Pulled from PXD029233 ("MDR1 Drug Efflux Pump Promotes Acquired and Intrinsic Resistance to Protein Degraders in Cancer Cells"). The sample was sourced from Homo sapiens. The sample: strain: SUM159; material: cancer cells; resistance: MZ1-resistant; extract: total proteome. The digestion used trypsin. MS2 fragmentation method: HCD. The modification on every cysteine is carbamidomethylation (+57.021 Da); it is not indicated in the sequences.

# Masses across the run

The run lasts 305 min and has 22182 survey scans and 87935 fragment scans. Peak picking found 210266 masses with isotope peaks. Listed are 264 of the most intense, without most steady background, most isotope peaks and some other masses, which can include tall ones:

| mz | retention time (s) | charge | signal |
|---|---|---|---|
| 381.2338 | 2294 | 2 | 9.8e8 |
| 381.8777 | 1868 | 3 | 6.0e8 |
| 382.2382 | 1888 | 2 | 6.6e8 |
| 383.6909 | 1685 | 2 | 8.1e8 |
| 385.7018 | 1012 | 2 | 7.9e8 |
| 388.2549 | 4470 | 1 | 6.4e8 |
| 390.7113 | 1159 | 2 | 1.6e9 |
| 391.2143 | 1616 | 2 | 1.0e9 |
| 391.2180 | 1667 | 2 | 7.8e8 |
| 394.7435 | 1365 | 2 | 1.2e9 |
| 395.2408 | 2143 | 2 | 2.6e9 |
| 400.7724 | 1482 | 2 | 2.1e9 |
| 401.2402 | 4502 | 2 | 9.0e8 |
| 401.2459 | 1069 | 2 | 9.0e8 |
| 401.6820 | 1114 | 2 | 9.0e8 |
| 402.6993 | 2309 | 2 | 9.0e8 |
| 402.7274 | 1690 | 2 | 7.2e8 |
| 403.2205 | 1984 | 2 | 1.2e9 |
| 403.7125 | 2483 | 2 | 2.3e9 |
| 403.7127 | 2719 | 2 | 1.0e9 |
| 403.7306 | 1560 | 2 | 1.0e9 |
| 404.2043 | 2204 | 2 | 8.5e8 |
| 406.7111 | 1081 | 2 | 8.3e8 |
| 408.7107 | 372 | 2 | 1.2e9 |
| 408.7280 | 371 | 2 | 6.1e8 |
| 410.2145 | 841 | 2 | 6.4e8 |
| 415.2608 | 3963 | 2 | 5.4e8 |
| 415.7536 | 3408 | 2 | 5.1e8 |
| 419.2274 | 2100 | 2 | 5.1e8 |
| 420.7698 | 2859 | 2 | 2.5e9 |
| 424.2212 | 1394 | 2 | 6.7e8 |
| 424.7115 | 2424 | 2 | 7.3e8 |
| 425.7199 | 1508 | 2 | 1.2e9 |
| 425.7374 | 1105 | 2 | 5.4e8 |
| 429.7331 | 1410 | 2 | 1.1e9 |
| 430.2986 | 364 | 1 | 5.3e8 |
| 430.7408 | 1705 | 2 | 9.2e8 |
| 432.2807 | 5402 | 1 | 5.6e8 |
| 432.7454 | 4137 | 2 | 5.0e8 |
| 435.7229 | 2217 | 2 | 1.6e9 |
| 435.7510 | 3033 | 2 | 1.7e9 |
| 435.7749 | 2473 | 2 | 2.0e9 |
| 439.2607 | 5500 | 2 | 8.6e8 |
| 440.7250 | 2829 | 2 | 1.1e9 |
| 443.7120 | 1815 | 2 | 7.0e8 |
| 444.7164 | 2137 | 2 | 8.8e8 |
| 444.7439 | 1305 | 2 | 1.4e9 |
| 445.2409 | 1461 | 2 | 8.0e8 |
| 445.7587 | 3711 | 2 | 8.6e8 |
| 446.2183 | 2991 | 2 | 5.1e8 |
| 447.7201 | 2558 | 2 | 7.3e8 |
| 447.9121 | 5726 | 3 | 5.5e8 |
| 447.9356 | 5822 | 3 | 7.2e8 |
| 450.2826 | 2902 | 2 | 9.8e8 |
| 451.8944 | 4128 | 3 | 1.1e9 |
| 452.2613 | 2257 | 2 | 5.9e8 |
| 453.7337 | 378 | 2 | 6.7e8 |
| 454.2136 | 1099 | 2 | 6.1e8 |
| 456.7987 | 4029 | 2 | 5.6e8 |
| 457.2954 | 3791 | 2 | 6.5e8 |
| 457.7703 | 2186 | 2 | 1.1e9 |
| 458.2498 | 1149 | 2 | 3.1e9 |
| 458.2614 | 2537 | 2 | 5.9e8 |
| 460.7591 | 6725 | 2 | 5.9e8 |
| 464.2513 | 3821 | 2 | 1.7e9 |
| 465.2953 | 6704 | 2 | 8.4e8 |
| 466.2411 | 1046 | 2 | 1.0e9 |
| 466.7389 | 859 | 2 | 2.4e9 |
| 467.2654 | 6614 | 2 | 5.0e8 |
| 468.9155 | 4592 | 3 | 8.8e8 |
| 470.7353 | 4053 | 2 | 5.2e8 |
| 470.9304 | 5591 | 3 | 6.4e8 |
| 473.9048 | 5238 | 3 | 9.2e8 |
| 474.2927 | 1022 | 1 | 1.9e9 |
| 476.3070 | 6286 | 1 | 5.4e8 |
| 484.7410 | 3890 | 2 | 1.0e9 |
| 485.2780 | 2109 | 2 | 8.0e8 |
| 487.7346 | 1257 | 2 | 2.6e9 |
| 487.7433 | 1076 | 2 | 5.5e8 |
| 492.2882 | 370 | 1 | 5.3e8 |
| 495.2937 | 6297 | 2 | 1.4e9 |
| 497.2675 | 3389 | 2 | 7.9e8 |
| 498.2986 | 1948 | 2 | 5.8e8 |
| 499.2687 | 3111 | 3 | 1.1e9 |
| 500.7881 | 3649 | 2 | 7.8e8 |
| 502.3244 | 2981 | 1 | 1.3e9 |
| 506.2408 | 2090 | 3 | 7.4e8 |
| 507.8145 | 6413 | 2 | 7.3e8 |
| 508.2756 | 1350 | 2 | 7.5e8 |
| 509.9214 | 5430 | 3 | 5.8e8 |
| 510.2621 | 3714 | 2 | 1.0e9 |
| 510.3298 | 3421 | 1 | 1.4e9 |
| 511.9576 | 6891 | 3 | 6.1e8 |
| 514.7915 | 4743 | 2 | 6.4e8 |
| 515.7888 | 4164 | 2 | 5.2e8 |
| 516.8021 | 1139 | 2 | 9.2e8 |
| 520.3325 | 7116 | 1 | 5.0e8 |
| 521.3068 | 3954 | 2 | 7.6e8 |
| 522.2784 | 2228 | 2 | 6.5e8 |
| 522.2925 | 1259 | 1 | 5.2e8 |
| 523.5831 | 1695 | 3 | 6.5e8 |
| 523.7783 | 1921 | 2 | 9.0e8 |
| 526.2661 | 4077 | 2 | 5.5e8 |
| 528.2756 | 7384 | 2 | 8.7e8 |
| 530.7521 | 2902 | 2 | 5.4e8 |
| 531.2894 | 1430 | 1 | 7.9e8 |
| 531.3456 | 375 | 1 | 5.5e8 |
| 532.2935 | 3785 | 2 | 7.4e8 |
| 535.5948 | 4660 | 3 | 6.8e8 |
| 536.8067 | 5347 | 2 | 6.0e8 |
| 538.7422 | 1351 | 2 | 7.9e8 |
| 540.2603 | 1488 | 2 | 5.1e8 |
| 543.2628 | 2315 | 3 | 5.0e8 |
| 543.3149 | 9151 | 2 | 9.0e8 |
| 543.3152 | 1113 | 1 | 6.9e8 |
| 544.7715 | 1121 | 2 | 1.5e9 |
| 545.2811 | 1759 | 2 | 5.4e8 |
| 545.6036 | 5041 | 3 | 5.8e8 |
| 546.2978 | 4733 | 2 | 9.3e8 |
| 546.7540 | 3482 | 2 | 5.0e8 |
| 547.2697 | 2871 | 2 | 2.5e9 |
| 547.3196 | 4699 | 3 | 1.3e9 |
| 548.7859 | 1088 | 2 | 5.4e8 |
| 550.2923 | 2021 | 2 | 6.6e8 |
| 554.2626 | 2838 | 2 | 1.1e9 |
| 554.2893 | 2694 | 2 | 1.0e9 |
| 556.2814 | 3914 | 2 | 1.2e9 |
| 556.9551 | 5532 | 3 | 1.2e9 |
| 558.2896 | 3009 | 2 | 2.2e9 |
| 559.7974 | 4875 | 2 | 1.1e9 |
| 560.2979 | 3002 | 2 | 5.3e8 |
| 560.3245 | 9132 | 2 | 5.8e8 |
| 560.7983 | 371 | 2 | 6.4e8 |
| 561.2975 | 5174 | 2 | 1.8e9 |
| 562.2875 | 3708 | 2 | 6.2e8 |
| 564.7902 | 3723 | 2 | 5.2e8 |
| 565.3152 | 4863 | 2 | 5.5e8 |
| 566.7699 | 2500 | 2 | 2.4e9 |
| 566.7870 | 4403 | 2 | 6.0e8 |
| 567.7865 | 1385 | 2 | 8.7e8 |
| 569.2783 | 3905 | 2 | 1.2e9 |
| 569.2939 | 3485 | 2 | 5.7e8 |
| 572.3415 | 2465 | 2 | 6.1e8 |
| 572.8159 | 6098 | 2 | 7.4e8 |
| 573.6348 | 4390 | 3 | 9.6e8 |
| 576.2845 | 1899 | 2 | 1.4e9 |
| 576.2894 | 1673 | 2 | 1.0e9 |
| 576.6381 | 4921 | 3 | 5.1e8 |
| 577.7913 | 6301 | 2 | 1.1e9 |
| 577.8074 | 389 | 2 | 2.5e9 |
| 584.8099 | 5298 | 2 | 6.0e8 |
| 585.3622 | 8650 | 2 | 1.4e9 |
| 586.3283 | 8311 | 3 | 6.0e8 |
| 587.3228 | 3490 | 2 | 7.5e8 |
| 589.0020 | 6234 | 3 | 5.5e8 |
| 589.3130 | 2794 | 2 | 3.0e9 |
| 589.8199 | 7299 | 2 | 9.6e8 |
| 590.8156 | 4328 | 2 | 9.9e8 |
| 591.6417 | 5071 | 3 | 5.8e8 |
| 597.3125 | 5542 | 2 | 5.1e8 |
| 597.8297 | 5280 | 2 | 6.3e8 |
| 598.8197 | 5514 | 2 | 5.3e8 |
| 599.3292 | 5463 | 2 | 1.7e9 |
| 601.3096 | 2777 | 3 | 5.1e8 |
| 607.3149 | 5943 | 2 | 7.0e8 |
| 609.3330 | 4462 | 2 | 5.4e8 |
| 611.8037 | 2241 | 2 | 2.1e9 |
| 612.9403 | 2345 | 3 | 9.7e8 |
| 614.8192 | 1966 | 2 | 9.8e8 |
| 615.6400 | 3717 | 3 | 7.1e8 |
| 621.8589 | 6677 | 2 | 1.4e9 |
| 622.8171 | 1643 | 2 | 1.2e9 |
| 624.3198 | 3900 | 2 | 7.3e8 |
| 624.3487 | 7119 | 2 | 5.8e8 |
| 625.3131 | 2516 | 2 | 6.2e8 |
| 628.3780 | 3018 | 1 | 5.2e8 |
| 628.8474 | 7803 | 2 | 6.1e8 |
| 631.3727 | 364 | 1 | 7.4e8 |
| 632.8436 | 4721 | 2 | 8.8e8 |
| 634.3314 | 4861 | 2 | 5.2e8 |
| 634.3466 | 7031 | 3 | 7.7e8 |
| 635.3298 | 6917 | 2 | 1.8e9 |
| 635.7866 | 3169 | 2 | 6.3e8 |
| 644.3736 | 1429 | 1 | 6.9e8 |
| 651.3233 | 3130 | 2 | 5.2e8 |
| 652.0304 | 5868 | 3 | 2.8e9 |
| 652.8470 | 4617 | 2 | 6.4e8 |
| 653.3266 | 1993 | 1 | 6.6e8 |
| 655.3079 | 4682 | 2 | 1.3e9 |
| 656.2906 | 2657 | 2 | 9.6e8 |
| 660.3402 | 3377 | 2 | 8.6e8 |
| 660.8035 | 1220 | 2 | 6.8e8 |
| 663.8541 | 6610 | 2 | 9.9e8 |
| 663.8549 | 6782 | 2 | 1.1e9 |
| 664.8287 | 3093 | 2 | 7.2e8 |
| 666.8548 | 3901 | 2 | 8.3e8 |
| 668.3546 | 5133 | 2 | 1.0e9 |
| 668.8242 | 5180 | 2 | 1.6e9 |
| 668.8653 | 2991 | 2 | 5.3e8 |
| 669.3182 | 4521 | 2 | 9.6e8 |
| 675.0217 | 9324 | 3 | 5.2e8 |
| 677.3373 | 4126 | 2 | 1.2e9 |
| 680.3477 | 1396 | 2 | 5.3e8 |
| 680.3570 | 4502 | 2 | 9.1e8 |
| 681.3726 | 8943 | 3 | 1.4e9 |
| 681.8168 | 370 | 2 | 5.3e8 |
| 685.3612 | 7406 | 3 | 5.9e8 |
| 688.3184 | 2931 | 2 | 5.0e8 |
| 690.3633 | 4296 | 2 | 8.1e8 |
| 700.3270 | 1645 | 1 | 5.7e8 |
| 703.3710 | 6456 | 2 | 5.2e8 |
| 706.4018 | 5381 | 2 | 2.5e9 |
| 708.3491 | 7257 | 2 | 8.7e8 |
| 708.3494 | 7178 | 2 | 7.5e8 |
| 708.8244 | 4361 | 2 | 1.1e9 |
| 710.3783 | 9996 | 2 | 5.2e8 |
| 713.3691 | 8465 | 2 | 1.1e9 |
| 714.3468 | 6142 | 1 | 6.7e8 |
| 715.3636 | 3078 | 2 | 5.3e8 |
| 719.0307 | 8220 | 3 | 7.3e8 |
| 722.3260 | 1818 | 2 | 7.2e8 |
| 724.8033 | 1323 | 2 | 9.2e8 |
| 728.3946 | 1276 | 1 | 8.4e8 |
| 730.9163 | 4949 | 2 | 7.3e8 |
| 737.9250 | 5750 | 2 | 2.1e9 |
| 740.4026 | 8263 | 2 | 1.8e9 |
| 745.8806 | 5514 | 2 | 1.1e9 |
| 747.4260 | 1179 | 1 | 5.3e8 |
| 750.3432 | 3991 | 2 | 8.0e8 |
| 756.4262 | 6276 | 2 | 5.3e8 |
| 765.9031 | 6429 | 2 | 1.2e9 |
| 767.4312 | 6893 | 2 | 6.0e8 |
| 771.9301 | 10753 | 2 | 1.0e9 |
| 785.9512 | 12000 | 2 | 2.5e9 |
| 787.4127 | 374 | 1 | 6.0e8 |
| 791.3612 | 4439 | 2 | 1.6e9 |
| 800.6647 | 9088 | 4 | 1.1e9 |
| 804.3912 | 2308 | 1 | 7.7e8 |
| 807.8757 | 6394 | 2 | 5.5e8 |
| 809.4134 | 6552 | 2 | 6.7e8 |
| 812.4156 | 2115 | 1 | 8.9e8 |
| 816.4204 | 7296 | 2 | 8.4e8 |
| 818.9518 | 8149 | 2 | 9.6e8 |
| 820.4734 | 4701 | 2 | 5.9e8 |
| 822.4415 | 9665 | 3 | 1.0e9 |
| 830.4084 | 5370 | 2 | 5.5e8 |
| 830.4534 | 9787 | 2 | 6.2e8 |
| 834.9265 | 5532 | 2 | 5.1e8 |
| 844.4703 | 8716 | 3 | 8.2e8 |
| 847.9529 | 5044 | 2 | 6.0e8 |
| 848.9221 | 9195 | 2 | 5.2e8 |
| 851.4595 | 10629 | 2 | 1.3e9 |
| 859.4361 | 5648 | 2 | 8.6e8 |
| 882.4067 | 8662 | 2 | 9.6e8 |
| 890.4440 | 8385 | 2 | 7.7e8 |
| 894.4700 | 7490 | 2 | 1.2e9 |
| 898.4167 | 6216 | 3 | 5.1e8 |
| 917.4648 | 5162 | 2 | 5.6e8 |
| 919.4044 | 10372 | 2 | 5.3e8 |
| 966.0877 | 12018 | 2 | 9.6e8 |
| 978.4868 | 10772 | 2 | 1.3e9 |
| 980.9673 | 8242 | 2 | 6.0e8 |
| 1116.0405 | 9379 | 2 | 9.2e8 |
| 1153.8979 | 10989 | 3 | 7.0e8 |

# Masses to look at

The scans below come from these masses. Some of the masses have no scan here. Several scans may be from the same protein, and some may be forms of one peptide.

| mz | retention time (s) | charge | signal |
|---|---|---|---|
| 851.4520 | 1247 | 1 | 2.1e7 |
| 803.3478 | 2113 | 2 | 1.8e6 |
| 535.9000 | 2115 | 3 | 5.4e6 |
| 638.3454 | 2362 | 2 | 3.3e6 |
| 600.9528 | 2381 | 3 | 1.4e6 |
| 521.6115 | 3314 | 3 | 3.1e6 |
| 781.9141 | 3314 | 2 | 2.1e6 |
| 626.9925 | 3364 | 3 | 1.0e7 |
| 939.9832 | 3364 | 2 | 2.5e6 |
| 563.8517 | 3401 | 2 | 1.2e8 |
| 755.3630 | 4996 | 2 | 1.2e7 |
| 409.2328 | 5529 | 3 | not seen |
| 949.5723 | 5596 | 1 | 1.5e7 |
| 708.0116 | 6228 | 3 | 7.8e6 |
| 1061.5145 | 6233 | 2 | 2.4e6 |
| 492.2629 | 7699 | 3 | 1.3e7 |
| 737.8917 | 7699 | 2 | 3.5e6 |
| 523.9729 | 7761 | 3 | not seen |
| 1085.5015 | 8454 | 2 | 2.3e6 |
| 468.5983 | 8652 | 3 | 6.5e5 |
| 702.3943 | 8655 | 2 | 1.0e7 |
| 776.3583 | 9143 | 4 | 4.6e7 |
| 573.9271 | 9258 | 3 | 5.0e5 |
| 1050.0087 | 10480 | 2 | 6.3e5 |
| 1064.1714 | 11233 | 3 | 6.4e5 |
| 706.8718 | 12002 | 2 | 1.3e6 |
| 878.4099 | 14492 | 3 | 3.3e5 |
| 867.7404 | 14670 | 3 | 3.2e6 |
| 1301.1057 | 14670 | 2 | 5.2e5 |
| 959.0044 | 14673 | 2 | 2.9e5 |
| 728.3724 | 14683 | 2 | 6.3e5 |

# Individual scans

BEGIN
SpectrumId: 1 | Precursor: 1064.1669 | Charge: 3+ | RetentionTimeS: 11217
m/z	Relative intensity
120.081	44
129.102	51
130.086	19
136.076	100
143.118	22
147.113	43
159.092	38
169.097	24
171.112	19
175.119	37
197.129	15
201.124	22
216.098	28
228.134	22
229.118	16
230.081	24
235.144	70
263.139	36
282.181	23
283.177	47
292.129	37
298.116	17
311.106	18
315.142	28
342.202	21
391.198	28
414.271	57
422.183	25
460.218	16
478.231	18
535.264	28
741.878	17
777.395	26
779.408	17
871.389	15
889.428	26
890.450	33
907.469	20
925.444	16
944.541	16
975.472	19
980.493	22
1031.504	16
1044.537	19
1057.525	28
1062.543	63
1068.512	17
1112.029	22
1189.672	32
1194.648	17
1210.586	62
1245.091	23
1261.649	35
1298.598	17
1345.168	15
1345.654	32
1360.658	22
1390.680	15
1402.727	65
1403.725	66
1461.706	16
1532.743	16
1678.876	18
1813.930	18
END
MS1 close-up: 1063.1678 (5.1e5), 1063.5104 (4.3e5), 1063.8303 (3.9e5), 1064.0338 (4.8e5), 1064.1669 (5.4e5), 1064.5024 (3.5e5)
Candidate: unknown

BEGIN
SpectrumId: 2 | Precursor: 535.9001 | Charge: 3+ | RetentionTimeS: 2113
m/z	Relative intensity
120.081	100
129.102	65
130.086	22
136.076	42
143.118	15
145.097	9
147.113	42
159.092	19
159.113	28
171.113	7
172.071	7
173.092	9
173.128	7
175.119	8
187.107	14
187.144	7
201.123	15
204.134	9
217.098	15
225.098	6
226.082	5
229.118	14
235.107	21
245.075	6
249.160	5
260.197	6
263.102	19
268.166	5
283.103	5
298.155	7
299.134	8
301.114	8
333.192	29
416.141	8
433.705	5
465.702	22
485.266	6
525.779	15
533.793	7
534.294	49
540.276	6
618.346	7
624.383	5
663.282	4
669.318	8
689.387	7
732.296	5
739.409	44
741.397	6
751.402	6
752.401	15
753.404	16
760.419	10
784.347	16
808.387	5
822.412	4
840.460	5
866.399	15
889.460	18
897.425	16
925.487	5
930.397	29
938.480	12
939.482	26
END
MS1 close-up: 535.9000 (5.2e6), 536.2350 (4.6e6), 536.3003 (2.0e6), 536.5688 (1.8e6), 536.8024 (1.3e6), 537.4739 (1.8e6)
Candidate: FDENGLPTHDM[Oxidation]EGK
How sure: fairly high, 90%
Other contenders: -
From: Cysteine--tRNA ligase, cytoplasmic (CARS1, P49589)
Ion assignments:
- imm. F, 120.081
- y(1)-H2O, 129.102
- y(1)-NH3, 130.086
- y(1), 147.113
- y(2)-NH3, 187.107
- y(2), 204.134
- a(2), 235.107
- b(2), 263.102
- GLP internal, 268.166
- ENG-H2O internal, 283.103
- ENG internal, 301.114
- DENG internal, 416.141
- y(8)-CH4SO²⁺, 433.705
- y(8)²⁺, 465.702
- y(6), 732.296
- y(8)-CH4SO, 866.399
- y(8), 930.397

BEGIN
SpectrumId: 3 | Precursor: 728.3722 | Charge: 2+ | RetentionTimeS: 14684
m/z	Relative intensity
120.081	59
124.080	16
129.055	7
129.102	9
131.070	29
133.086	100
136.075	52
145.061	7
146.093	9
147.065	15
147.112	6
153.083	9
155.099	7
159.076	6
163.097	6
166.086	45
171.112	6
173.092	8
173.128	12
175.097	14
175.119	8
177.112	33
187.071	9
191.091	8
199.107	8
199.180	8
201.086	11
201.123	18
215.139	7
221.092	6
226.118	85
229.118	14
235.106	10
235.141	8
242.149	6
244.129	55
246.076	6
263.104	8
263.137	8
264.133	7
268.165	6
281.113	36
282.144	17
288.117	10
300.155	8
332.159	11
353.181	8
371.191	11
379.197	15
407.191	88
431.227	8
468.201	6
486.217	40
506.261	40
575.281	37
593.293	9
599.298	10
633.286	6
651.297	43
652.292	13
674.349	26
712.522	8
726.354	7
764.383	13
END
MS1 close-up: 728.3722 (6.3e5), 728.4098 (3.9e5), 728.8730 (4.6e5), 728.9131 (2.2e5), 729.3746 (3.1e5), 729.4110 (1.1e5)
Candidate: [Carbamyl]-TVYVSVLPTTADF
How sure: fairly high, 90%
Other contenders: -
From: Isoleucine--tRNA ligase, cytoplasmic (IARS1, P41252)
Ion assignments:
- imm. F, 120.081
- imm. Y, 136.075
- b(1), 145.061
- AD-CO internal, 159.076
- y(1), 166.086
- PT-CO internal, 171.112
- TA internal, 173.092
- AD internal, 187.071
- PT internal, 199.107
- b(2)-H2O, 226.118
- VY-CO internal, 235.141
- b(2), 244.129
- y(2)-H2O, 263.104
- VY internal, 263.137
- y(2), 281.113
- PTT-H2O internal, 282.144
- TAD internal, 288.117
- PTT internal, 300.155
- PTTA internal, 371.191
- a(3), 379.197
- b(3), 407.191
- PTTAD internal, 486.217
- b(4), 506.261
- b(5)-H2O, 575.281
- b(5), 593.293
- y(6)-H2O, 633.286
- y(6), 651.297
- b(6)-H2O, 674.349
- y(7), 764.383

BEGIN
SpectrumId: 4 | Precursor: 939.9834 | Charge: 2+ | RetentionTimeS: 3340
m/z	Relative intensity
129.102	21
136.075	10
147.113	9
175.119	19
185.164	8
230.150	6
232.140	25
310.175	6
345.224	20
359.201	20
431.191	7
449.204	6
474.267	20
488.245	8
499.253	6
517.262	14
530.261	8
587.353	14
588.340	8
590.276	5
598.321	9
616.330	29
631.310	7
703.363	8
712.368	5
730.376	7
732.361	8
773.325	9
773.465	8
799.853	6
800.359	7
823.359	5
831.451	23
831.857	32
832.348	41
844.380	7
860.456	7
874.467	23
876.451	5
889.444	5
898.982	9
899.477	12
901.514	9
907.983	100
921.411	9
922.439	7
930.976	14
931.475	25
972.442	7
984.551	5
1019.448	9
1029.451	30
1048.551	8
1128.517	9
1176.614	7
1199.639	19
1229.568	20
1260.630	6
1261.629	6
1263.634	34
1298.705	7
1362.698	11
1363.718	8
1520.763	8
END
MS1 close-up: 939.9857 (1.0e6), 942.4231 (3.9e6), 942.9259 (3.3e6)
Candidate: KTESAVSQM[Oxidation]QSVIELGR
How sure: high, 99%
Other contenders: -
From: Isoleucine--tRNA ligase, cytoplasmic (IARS1, P41252)
Ion assignments:
- y(1), 175.119
- b(2), 230.150
- y(2), 232.140
- y(3), 345.224
- y(4), 474.267
- b(5)-H2O, 499.253
- b(5), 517.262
- y(5), 587.353
- b(6)-H2O, 598.321
- b(6), 616.330
- b(7), 703.363
- y(8), 901.514
- prec-CH4SO²⁺, 907.983
- prec-H2O²⁺, 930.976
- prec-NH3²⁺, 931.475
- y(9)-CH4SO, 984.551
- y(9), 1048.551
- y(10), 1176.614
- y(11)-CH4SO, 1199.639
- y(11), 1263.634
- y(12)-CH4SO, 1298.705
- y(12), 1362.698
- y(14), 1520.763

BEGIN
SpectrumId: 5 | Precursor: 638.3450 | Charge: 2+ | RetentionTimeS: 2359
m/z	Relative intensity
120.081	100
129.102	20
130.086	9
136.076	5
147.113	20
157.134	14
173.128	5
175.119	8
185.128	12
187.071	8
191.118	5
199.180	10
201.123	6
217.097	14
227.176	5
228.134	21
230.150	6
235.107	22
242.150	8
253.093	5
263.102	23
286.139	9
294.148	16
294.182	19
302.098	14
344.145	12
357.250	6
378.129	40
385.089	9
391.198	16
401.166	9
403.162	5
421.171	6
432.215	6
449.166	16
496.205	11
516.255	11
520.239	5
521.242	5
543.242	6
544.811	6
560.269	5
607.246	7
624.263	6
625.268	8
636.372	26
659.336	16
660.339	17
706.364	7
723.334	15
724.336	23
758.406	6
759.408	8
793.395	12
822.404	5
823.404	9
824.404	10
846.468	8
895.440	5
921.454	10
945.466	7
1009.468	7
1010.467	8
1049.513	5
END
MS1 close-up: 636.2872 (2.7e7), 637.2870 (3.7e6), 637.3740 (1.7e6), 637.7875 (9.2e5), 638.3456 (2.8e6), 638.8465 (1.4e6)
Candidate: LLQQSGAQQFR
How sure: high, 99%
Other contenders: -
From: UAP56-interacting factor (FYTTD1, Q96QD9)
Ion assignments:
- imm. F, 120.081
- y(1), 175.119
- a(2), 199.180
- b(2), 227.176
- y(9)-H2O²⁺, 516.255
- y(6), 706.364
- y(7), 793.395
- y(8), 921.454
- y(9), 1049.513

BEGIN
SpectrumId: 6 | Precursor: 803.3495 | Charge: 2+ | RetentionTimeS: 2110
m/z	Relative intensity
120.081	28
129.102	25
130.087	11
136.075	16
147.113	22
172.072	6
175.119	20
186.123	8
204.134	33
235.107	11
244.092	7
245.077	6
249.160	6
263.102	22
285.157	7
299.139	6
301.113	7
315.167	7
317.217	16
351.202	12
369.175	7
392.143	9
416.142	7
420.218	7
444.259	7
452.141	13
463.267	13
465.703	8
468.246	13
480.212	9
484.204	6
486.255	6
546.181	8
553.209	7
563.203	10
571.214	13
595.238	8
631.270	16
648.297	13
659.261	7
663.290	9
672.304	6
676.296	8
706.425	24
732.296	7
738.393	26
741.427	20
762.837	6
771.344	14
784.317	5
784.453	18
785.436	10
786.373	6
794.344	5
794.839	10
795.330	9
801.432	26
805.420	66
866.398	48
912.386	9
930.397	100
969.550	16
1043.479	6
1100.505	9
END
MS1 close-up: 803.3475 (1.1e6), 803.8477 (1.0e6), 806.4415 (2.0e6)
Same neutral mass as scan 2, at another charge and at about the same time. Shared peaks include that scan's b(2), y(1), y(2), y(6), y(8) and y(8)²⁺.
Candidate: FDENGLPTHDM[Oxidation]EGK
How sure: high, 99%
Other contenders: -
From: Cysteine--tRNA ligase, cytoplasmic (CARS1, P49589)
Ion assignments:
- imm. F, 120.081
- y(1)-H2O, 129.102
- y(1)-NH3, 130.087
- y(1), 147.113
- y(2)-H2O, 186.123
- y(2), 204.134
- a(2), 235.107
- b(2), 263.102
- NGL internal, 285.157
- ENG internal, 301.113
- y(3)-H2O, 315.167
- b(3), 392.143
- DENG internal, 416.142
- y(8)²⁺, 465.703
- y(4), 480.212
- b(5)-NH3, 546.181
- b(5), 563.203
- y(5), 595.238
- a(6), 648.297
- b(6)-NH3, 659.261
- y(12)-H2O²⁺, 663.290
- y(12)²⁺, 672.304
- b(6), 676.296
- y(6), 732.296
- prec-CH4SO²⁺, 771.344
- prec-H2O²⁺, 794.344
- prec-NH3²⁺, 794.839
- y(8)-CH4SO, 866.398
- y(8)-H2O, 912.386
- y(8), 930.397
- y(9), 1043.479
- y(10), 1100.505

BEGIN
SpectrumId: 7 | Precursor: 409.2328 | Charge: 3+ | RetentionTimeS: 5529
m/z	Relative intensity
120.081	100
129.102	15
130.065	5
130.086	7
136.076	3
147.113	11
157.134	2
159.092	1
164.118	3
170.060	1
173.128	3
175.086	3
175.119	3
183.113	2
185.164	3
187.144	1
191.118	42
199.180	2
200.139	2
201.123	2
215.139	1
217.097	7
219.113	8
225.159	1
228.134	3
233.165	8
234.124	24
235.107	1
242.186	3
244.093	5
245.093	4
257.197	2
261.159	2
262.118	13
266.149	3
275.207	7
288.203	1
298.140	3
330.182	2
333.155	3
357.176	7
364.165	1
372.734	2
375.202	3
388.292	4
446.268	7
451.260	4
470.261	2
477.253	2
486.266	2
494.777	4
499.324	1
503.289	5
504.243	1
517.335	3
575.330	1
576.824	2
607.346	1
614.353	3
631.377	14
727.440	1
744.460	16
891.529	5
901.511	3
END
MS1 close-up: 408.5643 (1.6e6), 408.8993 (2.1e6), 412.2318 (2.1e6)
Candidate: LVGATATSSPPPK
How sure: low, 50%
Other contenders: -
From: UAP56-interacting factor (FYTTD1, Q96QD9), if the peptide is right
Ion assignments:
- y(1)-H2O, 129.102
- y(1)-NH3, 130.086
- y(1), 147.113
- a(2), 185.164
- a(3), 242.186
- b(7), 614.353

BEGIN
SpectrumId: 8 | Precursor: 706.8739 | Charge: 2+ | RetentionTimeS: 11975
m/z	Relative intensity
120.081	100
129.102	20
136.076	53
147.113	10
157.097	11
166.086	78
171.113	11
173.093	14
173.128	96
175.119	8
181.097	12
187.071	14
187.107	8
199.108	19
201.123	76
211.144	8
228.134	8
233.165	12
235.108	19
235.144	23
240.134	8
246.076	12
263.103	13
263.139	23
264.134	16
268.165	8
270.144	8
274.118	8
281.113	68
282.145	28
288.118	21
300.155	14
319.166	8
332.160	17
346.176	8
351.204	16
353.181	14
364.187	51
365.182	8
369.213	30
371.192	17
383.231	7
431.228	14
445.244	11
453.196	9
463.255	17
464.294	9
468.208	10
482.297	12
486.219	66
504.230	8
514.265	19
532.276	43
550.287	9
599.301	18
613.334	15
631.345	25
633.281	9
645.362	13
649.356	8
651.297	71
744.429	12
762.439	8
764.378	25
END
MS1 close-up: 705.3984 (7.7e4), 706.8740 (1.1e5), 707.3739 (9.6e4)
Relative to scan 3, this peptide measures about 43.00 Da lighter. The peaks in common include scan 3's y(1), y(2), y(6) and y(7). Moved by the same mass: scan 3's b(3) to 364.187, b(4) to 463.255, b(5) to 550.287.
Candidate: TVYVSVLPTTADF
How sure: high, 99%
Other contenders: -
From: Isoleucine--tRNA ligase, cytoplasmic (IARS1, P41252)
Ion assignments:
- imm. F, 120.081
- imm. Y, 136.076
- y(1), 166.086
- PT-CO internal, 171.113
- TA internal, 173.093
- a(2), 173.128
- PT-H2O internal, 181.097
- AD internal, 187.071
- VS internal, 187.107
- PT internal, 199.108
- b(2), 201.123
- LP internal, 211.144
- VY-CO internal, 235.144
- y(2)-H2O, 263.103
- VY internal, 263.139
- y(2), 281.113
- PTT-H2O internal, 282.145
- TAD internal, 288.118
- PTT internal, 300.155
- b(3)-H2O, 346.176
- b(3), 364.187
- PTTA internal, 371.192
- b(4)-H2O, 445.244
- y(4), 453.196
- b(4), 463.255
- PTTAD internal, 486.219
- b(5)-H2O, 532.276
- b(5), 550.287
- b(6)-H2O, 631.345
- b(6), 649.356
- y(6), 651.297
- b(7)-H2O, 744.429
- b(7), 762.439
- y(7), 764.378

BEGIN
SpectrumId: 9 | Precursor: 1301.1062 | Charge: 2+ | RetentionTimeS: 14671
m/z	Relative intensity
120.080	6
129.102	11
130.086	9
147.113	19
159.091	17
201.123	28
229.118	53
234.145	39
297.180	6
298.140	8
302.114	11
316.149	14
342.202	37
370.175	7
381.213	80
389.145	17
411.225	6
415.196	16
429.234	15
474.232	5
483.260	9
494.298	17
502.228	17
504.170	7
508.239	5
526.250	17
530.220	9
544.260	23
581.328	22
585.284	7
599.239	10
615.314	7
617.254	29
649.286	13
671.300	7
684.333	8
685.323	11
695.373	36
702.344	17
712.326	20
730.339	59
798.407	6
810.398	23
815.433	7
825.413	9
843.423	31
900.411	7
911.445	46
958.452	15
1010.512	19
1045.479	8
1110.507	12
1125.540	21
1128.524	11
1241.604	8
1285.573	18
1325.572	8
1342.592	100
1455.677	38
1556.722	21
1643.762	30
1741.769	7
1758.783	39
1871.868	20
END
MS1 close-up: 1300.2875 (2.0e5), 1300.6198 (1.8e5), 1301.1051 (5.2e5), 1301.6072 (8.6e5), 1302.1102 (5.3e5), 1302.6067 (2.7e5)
Candidate: DLLSDWLDSTLGCDVTDNSIFSK
How sure: high, 99%
Other contenders: -
From: Cysteine--tRNA ligase, cytoplasmic (CARS1, P49589)
Ion assignments:
- imm. F, 120.080
- y(1)-H2O, 129.102
- y(1)-NH3, 130.086
- y(1), 147.113
- imm. W, 159.091
- a(2), 201.123
- b(2), 229.118
- y(2), 234.145
- LSD-H2O internal, 298.140
- DW internal, 302.114
- LSD internal, 316.149
- b(3), 342.202
- y(3), 381.213
- SDW internal, 389.145
- b(4)-H2O, 411.225
- DWL internal, 415.196
- b(4), 429.234
- y(4), 494.298
- LSDW internal, 502.228
- b(5)-H2O, 526.250
- DWLD internal, 530.220
- b(5), 544.260
- y(5), 581.328
- y(6), 695.373
- a(6), 702.344
- b(6)-H2O, 712.326
- b(6), 730.339
- y(7), 810.398
- a(7), 815.433
- b(7)-H2O, 825.413
- b(7), 843.423
- y(8), 911.445
- b(8), 958.452
- y(9), 1010.512
- b(9), 1045.479
- y(10), 1125.540
- b(10)-H2O, 1128.524
- b(11)-H2O, 1241.604
- y(11), 1285.573
- y(12)-NH3, 1325.572
- y(12), 1342.592
- y(13), 1455.677
- y(14), 1556.722
- y(15), 1643.762
- y(16)-NH3, 1741.769
- y(16), 1758.783
- y(17), 1871.868

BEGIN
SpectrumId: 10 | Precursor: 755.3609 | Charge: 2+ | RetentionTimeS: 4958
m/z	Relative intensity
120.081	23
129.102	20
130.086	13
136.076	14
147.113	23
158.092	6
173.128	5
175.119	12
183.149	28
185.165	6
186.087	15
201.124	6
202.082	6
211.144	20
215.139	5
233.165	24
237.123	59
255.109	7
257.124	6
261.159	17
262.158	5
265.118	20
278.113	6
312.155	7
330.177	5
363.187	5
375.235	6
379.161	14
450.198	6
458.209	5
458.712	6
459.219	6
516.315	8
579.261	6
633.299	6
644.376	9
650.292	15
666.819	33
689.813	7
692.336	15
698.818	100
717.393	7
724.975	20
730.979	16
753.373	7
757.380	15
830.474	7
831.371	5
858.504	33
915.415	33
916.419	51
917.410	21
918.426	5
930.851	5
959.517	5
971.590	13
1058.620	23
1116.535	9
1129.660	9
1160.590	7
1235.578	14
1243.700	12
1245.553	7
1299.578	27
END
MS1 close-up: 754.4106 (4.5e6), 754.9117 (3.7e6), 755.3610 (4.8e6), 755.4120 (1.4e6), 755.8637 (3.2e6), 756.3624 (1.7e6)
Candidate: IPPSEM[Oxidation]FLSETDK
How sure: high, 99%
Other contenders: -
From: Cysteine--tRNA ligase, cytoplasmic (CARS1, P49589)
Ion assignments:
- imm. F, 120.081
- y(1)-H2O, 129.102
- y(1)-NH3, 130.086
- y(1), 147.113
- a(2), 183.149
- b(2), 211.144
- y(3), 363.187
- y(5), 579.261
- y(11)²⁺, 650.292
- y(12)-CH4SO²⁺, 666.819
- y(12)-H2O²⁺, 689.813
- y(12)²⁺, 698.818
- y(11)-CH4SO, 1235.578
- y(11), 1299.578
Apparently also in the isolation window: TYNASITLQQQLK, 2+, precursor 754.41. Ions: b(2) 265.118, b(3) 379.161, b(4) 450.198, y(4) 516.315, y(5) 644.376, y(7) 858.504, y(8) 971.590, y(9) 1058.620, y(10) 1129.660, y(11) 1243.700

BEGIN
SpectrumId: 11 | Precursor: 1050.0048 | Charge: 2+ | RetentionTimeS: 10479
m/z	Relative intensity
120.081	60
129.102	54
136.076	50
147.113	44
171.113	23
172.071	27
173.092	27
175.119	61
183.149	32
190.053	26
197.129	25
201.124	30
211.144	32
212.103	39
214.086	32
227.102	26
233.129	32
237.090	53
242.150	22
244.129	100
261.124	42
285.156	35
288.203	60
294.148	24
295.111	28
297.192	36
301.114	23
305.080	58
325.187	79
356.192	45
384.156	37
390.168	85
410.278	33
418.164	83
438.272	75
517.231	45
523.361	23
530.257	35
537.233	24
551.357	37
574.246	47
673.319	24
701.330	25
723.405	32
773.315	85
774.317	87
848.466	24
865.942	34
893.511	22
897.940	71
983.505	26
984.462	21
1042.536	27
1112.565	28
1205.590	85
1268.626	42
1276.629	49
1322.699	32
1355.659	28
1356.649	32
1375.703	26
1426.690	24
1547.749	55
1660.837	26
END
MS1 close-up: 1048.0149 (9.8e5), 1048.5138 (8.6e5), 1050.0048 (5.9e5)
Candidate: [Acetyl]-M[Oxidation]DLVGVASPEPGTAAAWGPSK
How sure: fairly high, 90%
Other contenders: -
From: Serine/threonine-protein kinase RIO3 (RIOK3, O14730)
Ion assignments:
- y(1)-H2O, 129.102
- y(1), 147.113
- b(1), 190.053
- TAA internal, 244.129
- b(2), 305.080
- a(3), 390.168
- b(3), 418.164
- b(4), 517.231
- b(6), 673.319
- y(11), 1042.536
- y(13), 1268.626
- y(14), 1355.659
- y(15), 1426.690

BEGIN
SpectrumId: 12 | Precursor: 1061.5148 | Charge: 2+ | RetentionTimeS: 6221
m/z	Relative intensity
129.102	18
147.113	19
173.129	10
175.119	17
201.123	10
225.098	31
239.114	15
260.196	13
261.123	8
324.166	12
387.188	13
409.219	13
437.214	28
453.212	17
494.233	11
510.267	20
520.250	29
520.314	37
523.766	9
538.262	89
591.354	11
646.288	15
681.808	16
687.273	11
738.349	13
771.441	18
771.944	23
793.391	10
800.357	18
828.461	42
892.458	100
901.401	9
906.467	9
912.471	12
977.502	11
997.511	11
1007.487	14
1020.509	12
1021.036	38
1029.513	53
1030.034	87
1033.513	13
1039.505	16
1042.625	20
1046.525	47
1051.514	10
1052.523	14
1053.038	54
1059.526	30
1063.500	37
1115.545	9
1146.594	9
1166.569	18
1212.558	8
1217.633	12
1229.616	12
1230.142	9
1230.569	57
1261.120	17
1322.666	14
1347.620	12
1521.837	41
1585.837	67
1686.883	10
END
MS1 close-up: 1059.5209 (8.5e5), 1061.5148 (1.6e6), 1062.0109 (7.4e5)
Candidate: HSVESM[Oxidation]ITTLDPGM[Oxidation]APYIK
How sure: high, 99%
Other contenders: -
From: Protein PRRC1 (PRRC1, Q96M27)
Ion assignments:
- y(1)-H2O, 129.102
- y(1), 147.113
- b(2), 225.098
- y(2), 260.196
- b(3), 324.166
- b(4), 453.212
- y(4), 520.314
- y(5), 591.354
- b(6), 687.273
- b(7), 800.357
- y(8)-CH4SO, 828.461
- y(8), 892.458
- b(8), 901.401
- y(9), 1007.487
- prec-CH4SO²⁺, 1029.513
- prec-H2O²⁺, 1052.523
- b(10), 1115.545
- b(11)-CH4SO, 1166.569
- b(11)-H2O, 1212.558
- b(11), 1230.569
- y(12), 1322.666

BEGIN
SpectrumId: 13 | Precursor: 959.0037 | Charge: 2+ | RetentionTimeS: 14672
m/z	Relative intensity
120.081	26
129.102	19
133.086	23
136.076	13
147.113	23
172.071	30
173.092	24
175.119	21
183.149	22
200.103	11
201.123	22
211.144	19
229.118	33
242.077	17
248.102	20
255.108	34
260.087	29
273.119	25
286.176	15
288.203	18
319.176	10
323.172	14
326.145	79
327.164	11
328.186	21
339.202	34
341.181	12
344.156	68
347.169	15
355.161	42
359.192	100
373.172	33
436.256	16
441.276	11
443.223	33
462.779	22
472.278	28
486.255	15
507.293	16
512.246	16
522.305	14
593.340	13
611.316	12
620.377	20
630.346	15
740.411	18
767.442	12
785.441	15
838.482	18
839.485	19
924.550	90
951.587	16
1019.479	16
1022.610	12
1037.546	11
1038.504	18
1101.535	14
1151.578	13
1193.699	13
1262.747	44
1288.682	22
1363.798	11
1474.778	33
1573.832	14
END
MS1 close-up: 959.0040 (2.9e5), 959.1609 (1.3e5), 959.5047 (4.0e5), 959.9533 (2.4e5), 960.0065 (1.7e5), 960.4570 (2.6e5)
Candidate: [Carbamyl]-QTAVSVENFIAELLPDK
How sure: fairly high, 90%
Other contenders: -
From: Protein PRRC1 (PRRC1, Q96M27)
Ion assignments:
- imm. F, 120.081
- y(1)-H2O, 129.102
- y(1), 147.113
- b(1), 172.071
- b(2)-H2O, 255.108
- b(2), 273.119
- VSV internal, 286.176
- b(3)-H2O, 326.145
- y(3)-H2O, 341.181
- b(3), 344.156
- y(3), 359.192
- b(4), 443.223
- y(4), 472.278
- b(5)-H2O, 512.246
- b(6)-H2O, 611.316
- y(7), 785.441
- b(9), 1019.479
- y(11), 1288.682
- y(13), 1474.778
- y(14), 1573.832

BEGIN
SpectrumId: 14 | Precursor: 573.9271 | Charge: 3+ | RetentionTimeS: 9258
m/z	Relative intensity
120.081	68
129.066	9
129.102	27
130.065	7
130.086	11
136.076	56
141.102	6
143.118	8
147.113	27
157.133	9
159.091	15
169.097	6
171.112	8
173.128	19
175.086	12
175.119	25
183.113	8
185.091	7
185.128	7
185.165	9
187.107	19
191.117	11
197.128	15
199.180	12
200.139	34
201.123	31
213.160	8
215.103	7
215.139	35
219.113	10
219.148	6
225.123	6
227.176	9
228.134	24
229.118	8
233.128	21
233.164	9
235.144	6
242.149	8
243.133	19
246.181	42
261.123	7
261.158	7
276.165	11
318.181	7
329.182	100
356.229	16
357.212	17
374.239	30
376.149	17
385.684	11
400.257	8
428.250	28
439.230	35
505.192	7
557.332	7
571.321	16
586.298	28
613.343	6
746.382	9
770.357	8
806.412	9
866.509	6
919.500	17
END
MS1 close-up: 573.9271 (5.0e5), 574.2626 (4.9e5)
Candidate: ELAPYDENW[Oxidation]FYTR
How sure: very low, 35%
Other contenders: -
From: Small ribosomal subunit protein eS19 (RPS19, P39019), if the peptide is right
Ion assignments:
- imm. F, 120.081
- imm. Y, 136.076
- imm. W, 159.091
- y(1), 175.119
- a(2), 215.139
- b(2)-H2O, 225.123
- b(2), 243.133
- y(2), 276.165
- PYD internal, 376.149
- y(5)-H2O²⁺, 385.684
- y(3), 439.230
- PYDE internal, 505.192
- y(4), 586.298
- y(5)-H2O, 770.357

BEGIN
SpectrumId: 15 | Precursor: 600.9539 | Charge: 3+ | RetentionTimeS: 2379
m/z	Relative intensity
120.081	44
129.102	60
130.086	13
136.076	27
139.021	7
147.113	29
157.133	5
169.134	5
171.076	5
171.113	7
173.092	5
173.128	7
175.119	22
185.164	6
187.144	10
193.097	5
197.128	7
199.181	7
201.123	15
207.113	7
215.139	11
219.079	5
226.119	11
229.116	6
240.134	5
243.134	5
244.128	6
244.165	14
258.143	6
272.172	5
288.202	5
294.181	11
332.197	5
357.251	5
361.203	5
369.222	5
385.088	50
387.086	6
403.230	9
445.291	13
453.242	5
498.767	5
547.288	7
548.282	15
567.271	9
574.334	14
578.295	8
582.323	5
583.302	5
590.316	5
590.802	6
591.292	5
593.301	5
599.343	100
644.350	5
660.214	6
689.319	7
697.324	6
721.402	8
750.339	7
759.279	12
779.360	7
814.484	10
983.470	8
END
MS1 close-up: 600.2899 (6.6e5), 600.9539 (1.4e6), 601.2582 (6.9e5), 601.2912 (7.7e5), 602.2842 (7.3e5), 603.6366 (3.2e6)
Candidate: DKFQETSDEFEAARK
How sure: fairly high, 90%
Other contenders: -
From: Structural maintenance of chromosomes protein 1A (SMC1A, Q14683)
Ion assignments:
- imm. F, 120.081
- y(1)-H2O, 129.102
- y(1)-NH3, 130.086
- y(1), 147.113
- b(2)-H2O, 226.119
- b(2), 244.128
- y(6)²⁺, 361.203
- y(4), 445.291
- y(5), 574.334
- y(12)-NH3²⁺, 697.324
- y(6), 721.402
- y(13)²⁺, 779.360

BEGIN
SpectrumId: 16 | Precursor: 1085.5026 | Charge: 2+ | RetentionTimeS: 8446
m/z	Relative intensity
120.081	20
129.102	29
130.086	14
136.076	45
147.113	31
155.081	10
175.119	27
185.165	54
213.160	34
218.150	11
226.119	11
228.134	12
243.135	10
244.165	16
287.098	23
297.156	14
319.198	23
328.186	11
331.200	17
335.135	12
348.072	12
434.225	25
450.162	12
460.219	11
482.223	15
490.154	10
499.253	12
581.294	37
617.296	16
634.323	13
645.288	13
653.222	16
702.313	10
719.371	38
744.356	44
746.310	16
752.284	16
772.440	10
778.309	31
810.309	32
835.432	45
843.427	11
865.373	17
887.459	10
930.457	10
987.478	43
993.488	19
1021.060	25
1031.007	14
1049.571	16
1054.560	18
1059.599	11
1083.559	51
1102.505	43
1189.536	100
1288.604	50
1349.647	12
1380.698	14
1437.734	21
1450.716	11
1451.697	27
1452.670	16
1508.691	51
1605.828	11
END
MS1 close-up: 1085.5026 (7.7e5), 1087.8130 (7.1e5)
Candidate: IVDNGYGYVSN[Deamidated]GSVYFDTAK
How sure: high, 99%
Other contenders: -
From: Cysteine--tRNA ligase, cytoplasmic (CARS1, P49589)
Ion assignments:
- imm. F, 120.081
- y(1)-H2O, 129.102
- y(1)-NH3, 130.086
- imm. Y, 136.076
- y(1), 147.113
- a(2), 185.165
- b(2), 213.160
- y(2), 218.150
- DNG internal, 287.098
- y(3), 319.198
- b(3), 328.186
- NGY internal, 335.135
- y(4), 434.225
- DNGY internal, 450.162
- b(5)-NH3, 482.223
- b(5), 499.253
- y(5), 581.294
- b(6)-NH3, 645.288
- b(7)-NH3, 702.313
- y(6), 744.356
- y(7), 843.427
- b(8)-NH3, 865.373
- y(8), 930.457
- y(9), 987.478
- y(10), 1102.505
- y(11), 1189.536
- y(12), 1288.604
- y(14), 1508.691

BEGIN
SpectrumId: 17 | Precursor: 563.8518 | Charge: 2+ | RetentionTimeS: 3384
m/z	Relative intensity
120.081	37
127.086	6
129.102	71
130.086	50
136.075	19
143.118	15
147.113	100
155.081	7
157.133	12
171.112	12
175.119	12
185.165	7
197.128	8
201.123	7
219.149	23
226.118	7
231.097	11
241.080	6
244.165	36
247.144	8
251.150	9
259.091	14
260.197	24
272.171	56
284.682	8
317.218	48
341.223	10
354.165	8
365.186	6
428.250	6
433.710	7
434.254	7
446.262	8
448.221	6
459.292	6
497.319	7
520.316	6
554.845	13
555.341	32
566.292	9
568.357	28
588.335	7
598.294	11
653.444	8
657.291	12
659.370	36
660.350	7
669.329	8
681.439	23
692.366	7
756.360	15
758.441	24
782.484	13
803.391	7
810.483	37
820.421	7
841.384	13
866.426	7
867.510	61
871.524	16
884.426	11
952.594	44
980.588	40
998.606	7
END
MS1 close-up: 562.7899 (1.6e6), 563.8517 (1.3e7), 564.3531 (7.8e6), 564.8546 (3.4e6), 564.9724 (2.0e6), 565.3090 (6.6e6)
Candidate: RVLQALEGLK
How sure: high, 99%
Other contenders: -
From: Small ribosomal subunit protein eS19 (RPS19, P39019)
Ion assignments:
- y(1)-H2O, 129.102
- y(1)-NH3, 130.086
- GL-CO internal, 143.118
- y(1), 147.113
- GL internal, 171.112
- y(2), 260.197
- b(5)²⁺, 284.682
- y(3), 317.218
- b(6)²⁺, 341.223
- y(4)-H2O, 428.250
- b(8)²⁺, 434.254
- y(4), 446.262
- b(4), 497.319
- prec-H2O²⁺, 554.845
- prec-NH3²⁺, 555.341
- b(5), 568.357
- a(6), 653.444
- b(6), 681.439
- y(7), 758.441
- a(7), 782.484
- b(7), 810.483
- b(8), 867.510
- y(8), 871.524
- a(9), 952.594
- b(9), 980.588

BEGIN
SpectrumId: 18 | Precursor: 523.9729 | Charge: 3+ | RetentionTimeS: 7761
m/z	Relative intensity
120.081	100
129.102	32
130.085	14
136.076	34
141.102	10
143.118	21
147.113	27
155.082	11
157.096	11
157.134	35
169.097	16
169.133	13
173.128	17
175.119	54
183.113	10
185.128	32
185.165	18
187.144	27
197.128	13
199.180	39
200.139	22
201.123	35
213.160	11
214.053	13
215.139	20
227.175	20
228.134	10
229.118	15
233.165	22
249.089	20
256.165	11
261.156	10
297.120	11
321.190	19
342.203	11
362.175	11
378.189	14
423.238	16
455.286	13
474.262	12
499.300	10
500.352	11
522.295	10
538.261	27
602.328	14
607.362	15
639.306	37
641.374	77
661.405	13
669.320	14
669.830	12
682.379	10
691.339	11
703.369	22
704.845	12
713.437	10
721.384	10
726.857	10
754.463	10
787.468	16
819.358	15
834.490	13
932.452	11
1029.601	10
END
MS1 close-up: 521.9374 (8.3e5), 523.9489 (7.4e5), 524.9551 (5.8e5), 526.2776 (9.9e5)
Candidate: TM[Oxidation]LLLDILPSRGPK
How sure: fairly high, 90%
Other contenders: -
From: Death domain-containing protein CRADD (CRADD, P78560)
Ion assignments:
- y(1)-H2O, 129.102
- y(1)-NH3, 130.085
- y(1), 147.113
- b(2), 249.089
- y(6)²⁺, 321.190
- b(3), 362.175
- y(6), 641.374
- b(6), 703.369
- y(7), 754.463

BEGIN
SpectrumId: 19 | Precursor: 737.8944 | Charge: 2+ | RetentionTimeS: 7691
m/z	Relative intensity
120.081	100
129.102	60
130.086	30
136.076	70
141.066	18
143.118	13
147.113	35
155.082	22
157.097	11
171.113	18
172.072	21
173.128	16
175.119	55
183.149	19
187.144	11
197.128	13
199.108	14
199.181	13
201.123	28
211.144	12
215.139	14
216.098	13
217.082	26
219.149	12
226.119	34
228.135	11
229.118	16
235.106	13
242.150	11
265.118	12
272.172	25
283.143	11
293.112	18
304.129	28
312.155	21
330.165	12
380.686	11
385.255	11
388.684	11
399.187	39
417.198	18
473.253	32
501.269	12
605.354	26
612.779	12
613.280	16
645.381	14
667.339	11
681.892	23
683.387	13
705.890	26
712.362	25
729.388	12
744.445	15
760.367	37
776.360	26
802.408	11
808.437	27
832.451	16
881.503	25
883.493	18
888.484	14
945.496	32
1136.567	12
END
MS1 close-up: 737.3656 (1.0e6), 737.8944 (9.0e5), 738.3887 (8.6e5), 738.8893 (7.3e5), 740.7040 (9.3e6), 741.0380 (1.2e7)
Candidate: DTLSIHYLM[Oxidation]LPR
How sure: high, 99%
Other contenders: -
From: Isoleucine--tRNA ligase, cytoplasmic (IARS1, P41252)
Ion assignments:
- imm. Y, 136.076
- y(1), 175.119
- b(2), 217.082
- y(2), 272.172
- b(3)-H2O, 312.155
- b(3), 330.165
- y(3), 385.255
- b(4)-H2O, 399.187
- b(4), 417.198
- y(7)²⁺, 473.253
- y(5), 645.381
- b(6), 667.339
- prec-CH4SO²⁺, 705.890
- y(6)-CH4SO, 744.445
- y(6), 808.437
- y(7)-CH4SO, 881.503
- y(7), 945.496

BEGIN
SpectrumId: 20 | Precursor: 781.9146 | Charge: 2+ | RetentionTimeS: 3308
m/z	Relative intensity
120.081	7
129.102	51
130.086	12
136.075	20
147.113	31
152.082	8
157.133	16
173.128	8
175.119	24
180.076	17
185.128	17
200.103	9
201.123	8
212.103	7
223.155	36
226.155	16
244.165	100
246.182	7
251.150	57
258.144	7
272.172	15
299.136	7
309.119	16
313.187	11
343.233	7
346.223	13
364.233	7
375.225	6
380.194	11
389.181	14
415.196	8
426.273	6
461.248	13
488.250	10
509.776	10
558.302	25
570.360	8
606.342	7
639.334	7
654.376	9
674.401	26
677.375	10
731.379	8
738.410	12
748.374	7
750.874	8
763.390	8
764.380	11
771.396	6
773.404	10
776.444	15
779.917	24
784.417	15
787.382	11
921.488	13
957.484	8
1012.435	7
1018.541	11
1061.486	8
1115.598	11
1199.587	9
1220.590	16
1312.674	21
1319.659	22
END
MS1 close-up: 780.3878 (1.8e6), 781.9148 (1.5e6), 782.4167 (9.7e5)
Candidate: HLLNQAVGEEEVPK
How sure: high, 99%
Other contenders: -
From: Nuclear speckle splicing regulatory protein 1 (NSRP1, Q9H0G5)
Ion assignments:
- y(1)-H2O, 129.102
- y(1)-NH3, 130.086
- y(1), 147.113
- QA internal, 200.103
- a(2), 223.155
- y(2)-H2O, 226.155
- y(2), 244.165
- b(2), 251.150
- y(3), 343.233
- b(3)-H2O, 346.223
- b(3), 364.233
- b(4)-NH3, 461.248
- b(5), 606.342
- b(6), 677.375
- prec-NH3²⁺, 773.404
- b(7), 776.444
- y(7), 787.382
- y(9), 957.484
- y(11), 1199.587
- b(11), 1220.590
- y(12), 1312.674
- b(12), 1319.659

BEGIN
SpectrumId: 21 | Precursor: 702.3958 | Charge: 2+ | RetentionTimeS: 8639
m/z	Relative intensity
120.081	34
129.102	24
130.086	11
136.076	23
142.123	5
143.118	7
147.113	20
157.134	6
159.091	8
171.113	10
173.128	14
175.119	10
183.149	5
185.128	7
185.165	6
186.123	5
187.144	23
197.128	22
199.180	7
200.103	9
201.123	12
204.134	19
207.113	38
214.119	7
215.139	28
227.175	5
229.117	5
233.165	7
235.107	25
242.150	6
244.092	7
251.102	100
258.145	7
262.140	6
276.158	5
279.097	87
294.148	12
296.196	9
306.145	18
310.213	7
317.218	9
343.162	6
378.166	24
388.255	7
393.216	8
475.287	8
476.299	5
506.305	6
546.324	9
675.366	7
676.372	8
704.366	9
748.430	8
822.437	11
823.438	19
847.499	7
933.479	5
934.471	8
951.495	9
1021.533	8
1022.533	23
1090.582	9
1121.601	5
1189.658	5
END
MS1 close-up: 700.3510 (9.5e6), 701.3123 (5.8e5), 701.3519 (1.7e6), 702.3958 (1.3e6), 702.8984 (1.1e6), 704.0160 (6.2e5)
Candidate: ITVNEVELLVM[Oxidation]K
How sure: high, 99%
Other contenders: -
From: 26S proteasome non-ATPase regulatory subunit 13 (PSMD13, Q9UNM6)
Ion assignments:
- y(1)-H2O, 129.102
- y(1)-NH3, 130.086
- y(1), 147.113
- a(2), 187.144
- b(2)-H2O, 197.128
- b(2), 215.139
- y(2), 294.148
- b(3)-H2O, 296.196
- y(3), 393.216
- y(4), 506.305
- y(6), 748.430
- y(7), 847.499
- y(9), 1090.582
- y(10), 1189.658

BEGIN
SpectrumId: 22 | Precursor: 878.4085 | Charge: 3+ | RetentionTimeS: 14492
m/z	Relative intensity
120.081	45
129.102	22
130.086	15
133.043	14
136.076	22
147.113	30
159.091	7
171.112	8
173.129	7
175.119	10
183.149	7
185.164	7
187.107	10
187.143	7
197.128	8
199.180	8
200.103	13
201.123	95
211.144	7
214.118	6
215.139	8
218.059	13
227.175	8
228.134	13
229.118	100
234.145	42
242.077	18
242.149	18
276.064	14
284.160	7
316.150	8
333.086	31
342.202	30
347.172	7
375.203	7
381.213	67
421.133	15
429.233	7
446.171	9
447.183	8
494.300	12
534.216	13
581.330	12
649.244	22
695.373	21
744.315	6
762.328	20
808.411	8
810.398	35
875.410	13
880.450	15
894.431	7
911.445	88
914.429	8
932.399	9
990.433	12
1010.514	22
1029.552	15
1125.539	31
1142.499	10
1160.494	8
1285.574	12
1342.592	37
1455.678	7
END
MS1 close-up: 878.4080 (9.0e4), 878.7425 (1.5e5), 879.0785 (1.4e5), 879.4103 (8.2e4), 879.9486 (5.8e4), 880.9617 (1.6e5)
Compared with scan 9, this peptide measures about 32.01 Da heavier. Shared peaks include that scan's y(6), y(7), y(8), y(9), y(10), y(11), y(12) and y(13). Moved by the same mass: that scan's b(6) to 762.328, b(7) to 875.410.
Candidate: DLLSDW[Dioxidation]LDSTLGCDVTDNSIFSK
How sure: fairly high, 85%
Other contenders: -
From: Cysteine--tRNA ligase, cytoplasmic (CARS1, P49589)
Ion assignments:
- imm. F, 120.081
- y(1)-H2O, 129.102
- y(1)-NH3, 130.086
- imm. C(cam), 133.043
- y(1), 147.113
- imm. W, 159.091
- LG internal, 171.112
- TL-CO internal, 187.143
- TL-H2O internal, 197.128
- LL-CO internal, 199.180
- a(2), 201.123
- TL internal, 215.139
- GC internal, 218.059
- LL internal, 227.175
- b(2), 229.118
- y(2), 234.145
- CD internal, 276.064
- LSD internal, 316.150
- GCD internal, 333.086
- b(3), 342.202
- y(3), 381.213
- SDW[Dioxidation] internal, 421.133
- b(4), 429.233
- LGCD internal, 446.171
- y(4), 494.300
- LSDW[Dioxidation] internal, 534.216
- y(5), 581.330
- y(6), 695.373
- b(6)-H2O, 744.315
- b(6), 762.328
- y(7), 810.398
- b(7), 875.410
- y(8), 911.445
- b(8), 990.433
- y(9), 1010.514
- y(10), 1125.539
- y(11), 1285.574
- y(12), 1342.592
- y(13), 1455.678

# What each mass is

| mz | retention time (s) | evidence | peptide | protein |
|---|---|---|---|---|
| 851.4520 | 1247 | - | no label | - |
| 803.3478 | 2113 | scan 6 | FDENGLPTHDM[Oxidation]EGK | CARS1 |
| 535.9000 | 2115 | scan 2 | FDENGLPTHDM[Oxidation]EGK | CARS1 |
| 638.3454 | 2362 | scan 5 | LLQQSGAQQFR | FYTTD1 |
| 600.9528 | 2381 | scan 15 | DKFQETSDEFEAARK | SMC1A |
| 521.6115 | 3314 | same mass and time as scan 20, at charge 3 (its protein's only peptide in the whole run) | HLLNQAVGEEEVPK | NSRP1 (rests on one peptide) |
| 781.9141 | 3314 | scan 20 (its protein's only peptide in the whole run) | HLLNQAVGEEEVPK | NSRP1 (rests on one peptide) |
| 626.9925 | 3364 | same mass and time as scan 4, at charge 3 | KTESAVSQM[Oxidation]QSVIELGR | IARS1 |
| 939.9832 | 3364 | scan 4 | KTESAVSQM[Oxidation]QSVIELGR | IARS1 |
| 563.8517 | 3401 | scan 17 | RVLQALEGLK | RPS19 |
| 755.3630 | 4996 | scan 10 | IPPSEM[Oxidation]FLSETDK | CARS1 |
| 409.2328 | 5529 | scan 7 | LVGATATSSPPPK (uncertain) | FYTTD1, if the peptide is right |
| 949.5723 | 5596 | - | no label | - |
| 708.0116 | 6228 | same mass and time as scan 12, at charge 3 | HSVESM[Oxidation]ITTLDPGM[Oxidation]APYIK | PRRC1 |
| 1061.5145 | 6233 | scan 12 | HSVESM[Oxidation]ITTLDPGM[Oxidation]APYIK | PRRC1 |
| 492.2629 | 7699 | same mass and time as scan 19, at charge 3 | DTLSIHYLM[Oxidation]LPR | IARS1 |
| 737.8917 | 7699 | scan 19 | DTLSIHYLM[Oxidation]LPR | IARS1 |
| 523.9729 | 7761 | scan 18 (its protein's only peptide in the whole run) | TM[Oxidation]LLLDILPSRGPK | CRADD (rests on one peptide) |
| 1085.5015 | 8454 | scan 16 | IVDNGYGYVSN[Deamidated]GSVYFDTAK | CARS1 |
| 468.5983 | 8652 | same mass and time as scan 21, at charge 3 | ITVNEVELLVM[Oxidation]K | PSMD13 |
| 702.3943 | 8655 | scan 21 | ITVNEVELLVM[Oxidation]K | PSMD13 |
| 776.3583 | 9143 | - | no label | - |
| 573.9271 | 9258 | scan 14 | ELAPYDENW[Oxidation]FYTR (only a guess) | RPS19, if the peptide is right |
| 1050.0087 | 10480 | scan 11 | [Acetyl]-M[Oxidation]DLVGVASPEPGTAAAWGPSK | RIOK3 |
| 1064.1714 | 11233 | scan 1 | no label | - |
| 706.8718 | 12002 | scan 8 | TVYVSVLPTTADF | IARS1 |
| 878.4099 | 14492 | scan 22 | DLLSDW[Dioxidation]LDSTLGCDVTDNSIFSK | CARS1 |
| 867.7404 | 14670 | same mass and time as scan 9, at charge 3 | DLLSDWLDSTLGCDVTDNSIFSK | CARS1 |
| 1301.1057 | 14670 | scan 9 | DLLSDWLDSTLGCDVTDNSIFSK | CARS1 |
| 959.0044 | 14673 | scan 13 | [Carbamyl]-QTAVSVENFIAELLPDK | PRRC1 |
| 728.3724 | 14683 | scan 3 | [Carbamyl]-TVYVSVLPTTADF | IARS1 |

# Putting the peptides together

- Scans 2, 6, 9, 10, 16 and 22: 4 peptides of Cysteine--tRNA ligase, cytoplasmic (CARS1, P49589). These scans cover residues 192-214, 255-274, 685-697 and 701-714 of its 748 residues.
- Scans 3, 4, 8 and 19: 3 peptides of Isoleucine--tRNA ligase, cytoplasmic (IARS1, P41252). These scans cover residues 797-808, 817-833 and 1250-1262 of its 1262 residues.
- Scans 12 and 13: 2 peptides of Protein PRRC1 (PRRC1, Q96M27). These scans cover residues 235-253 and 326-342 of its 445 residues.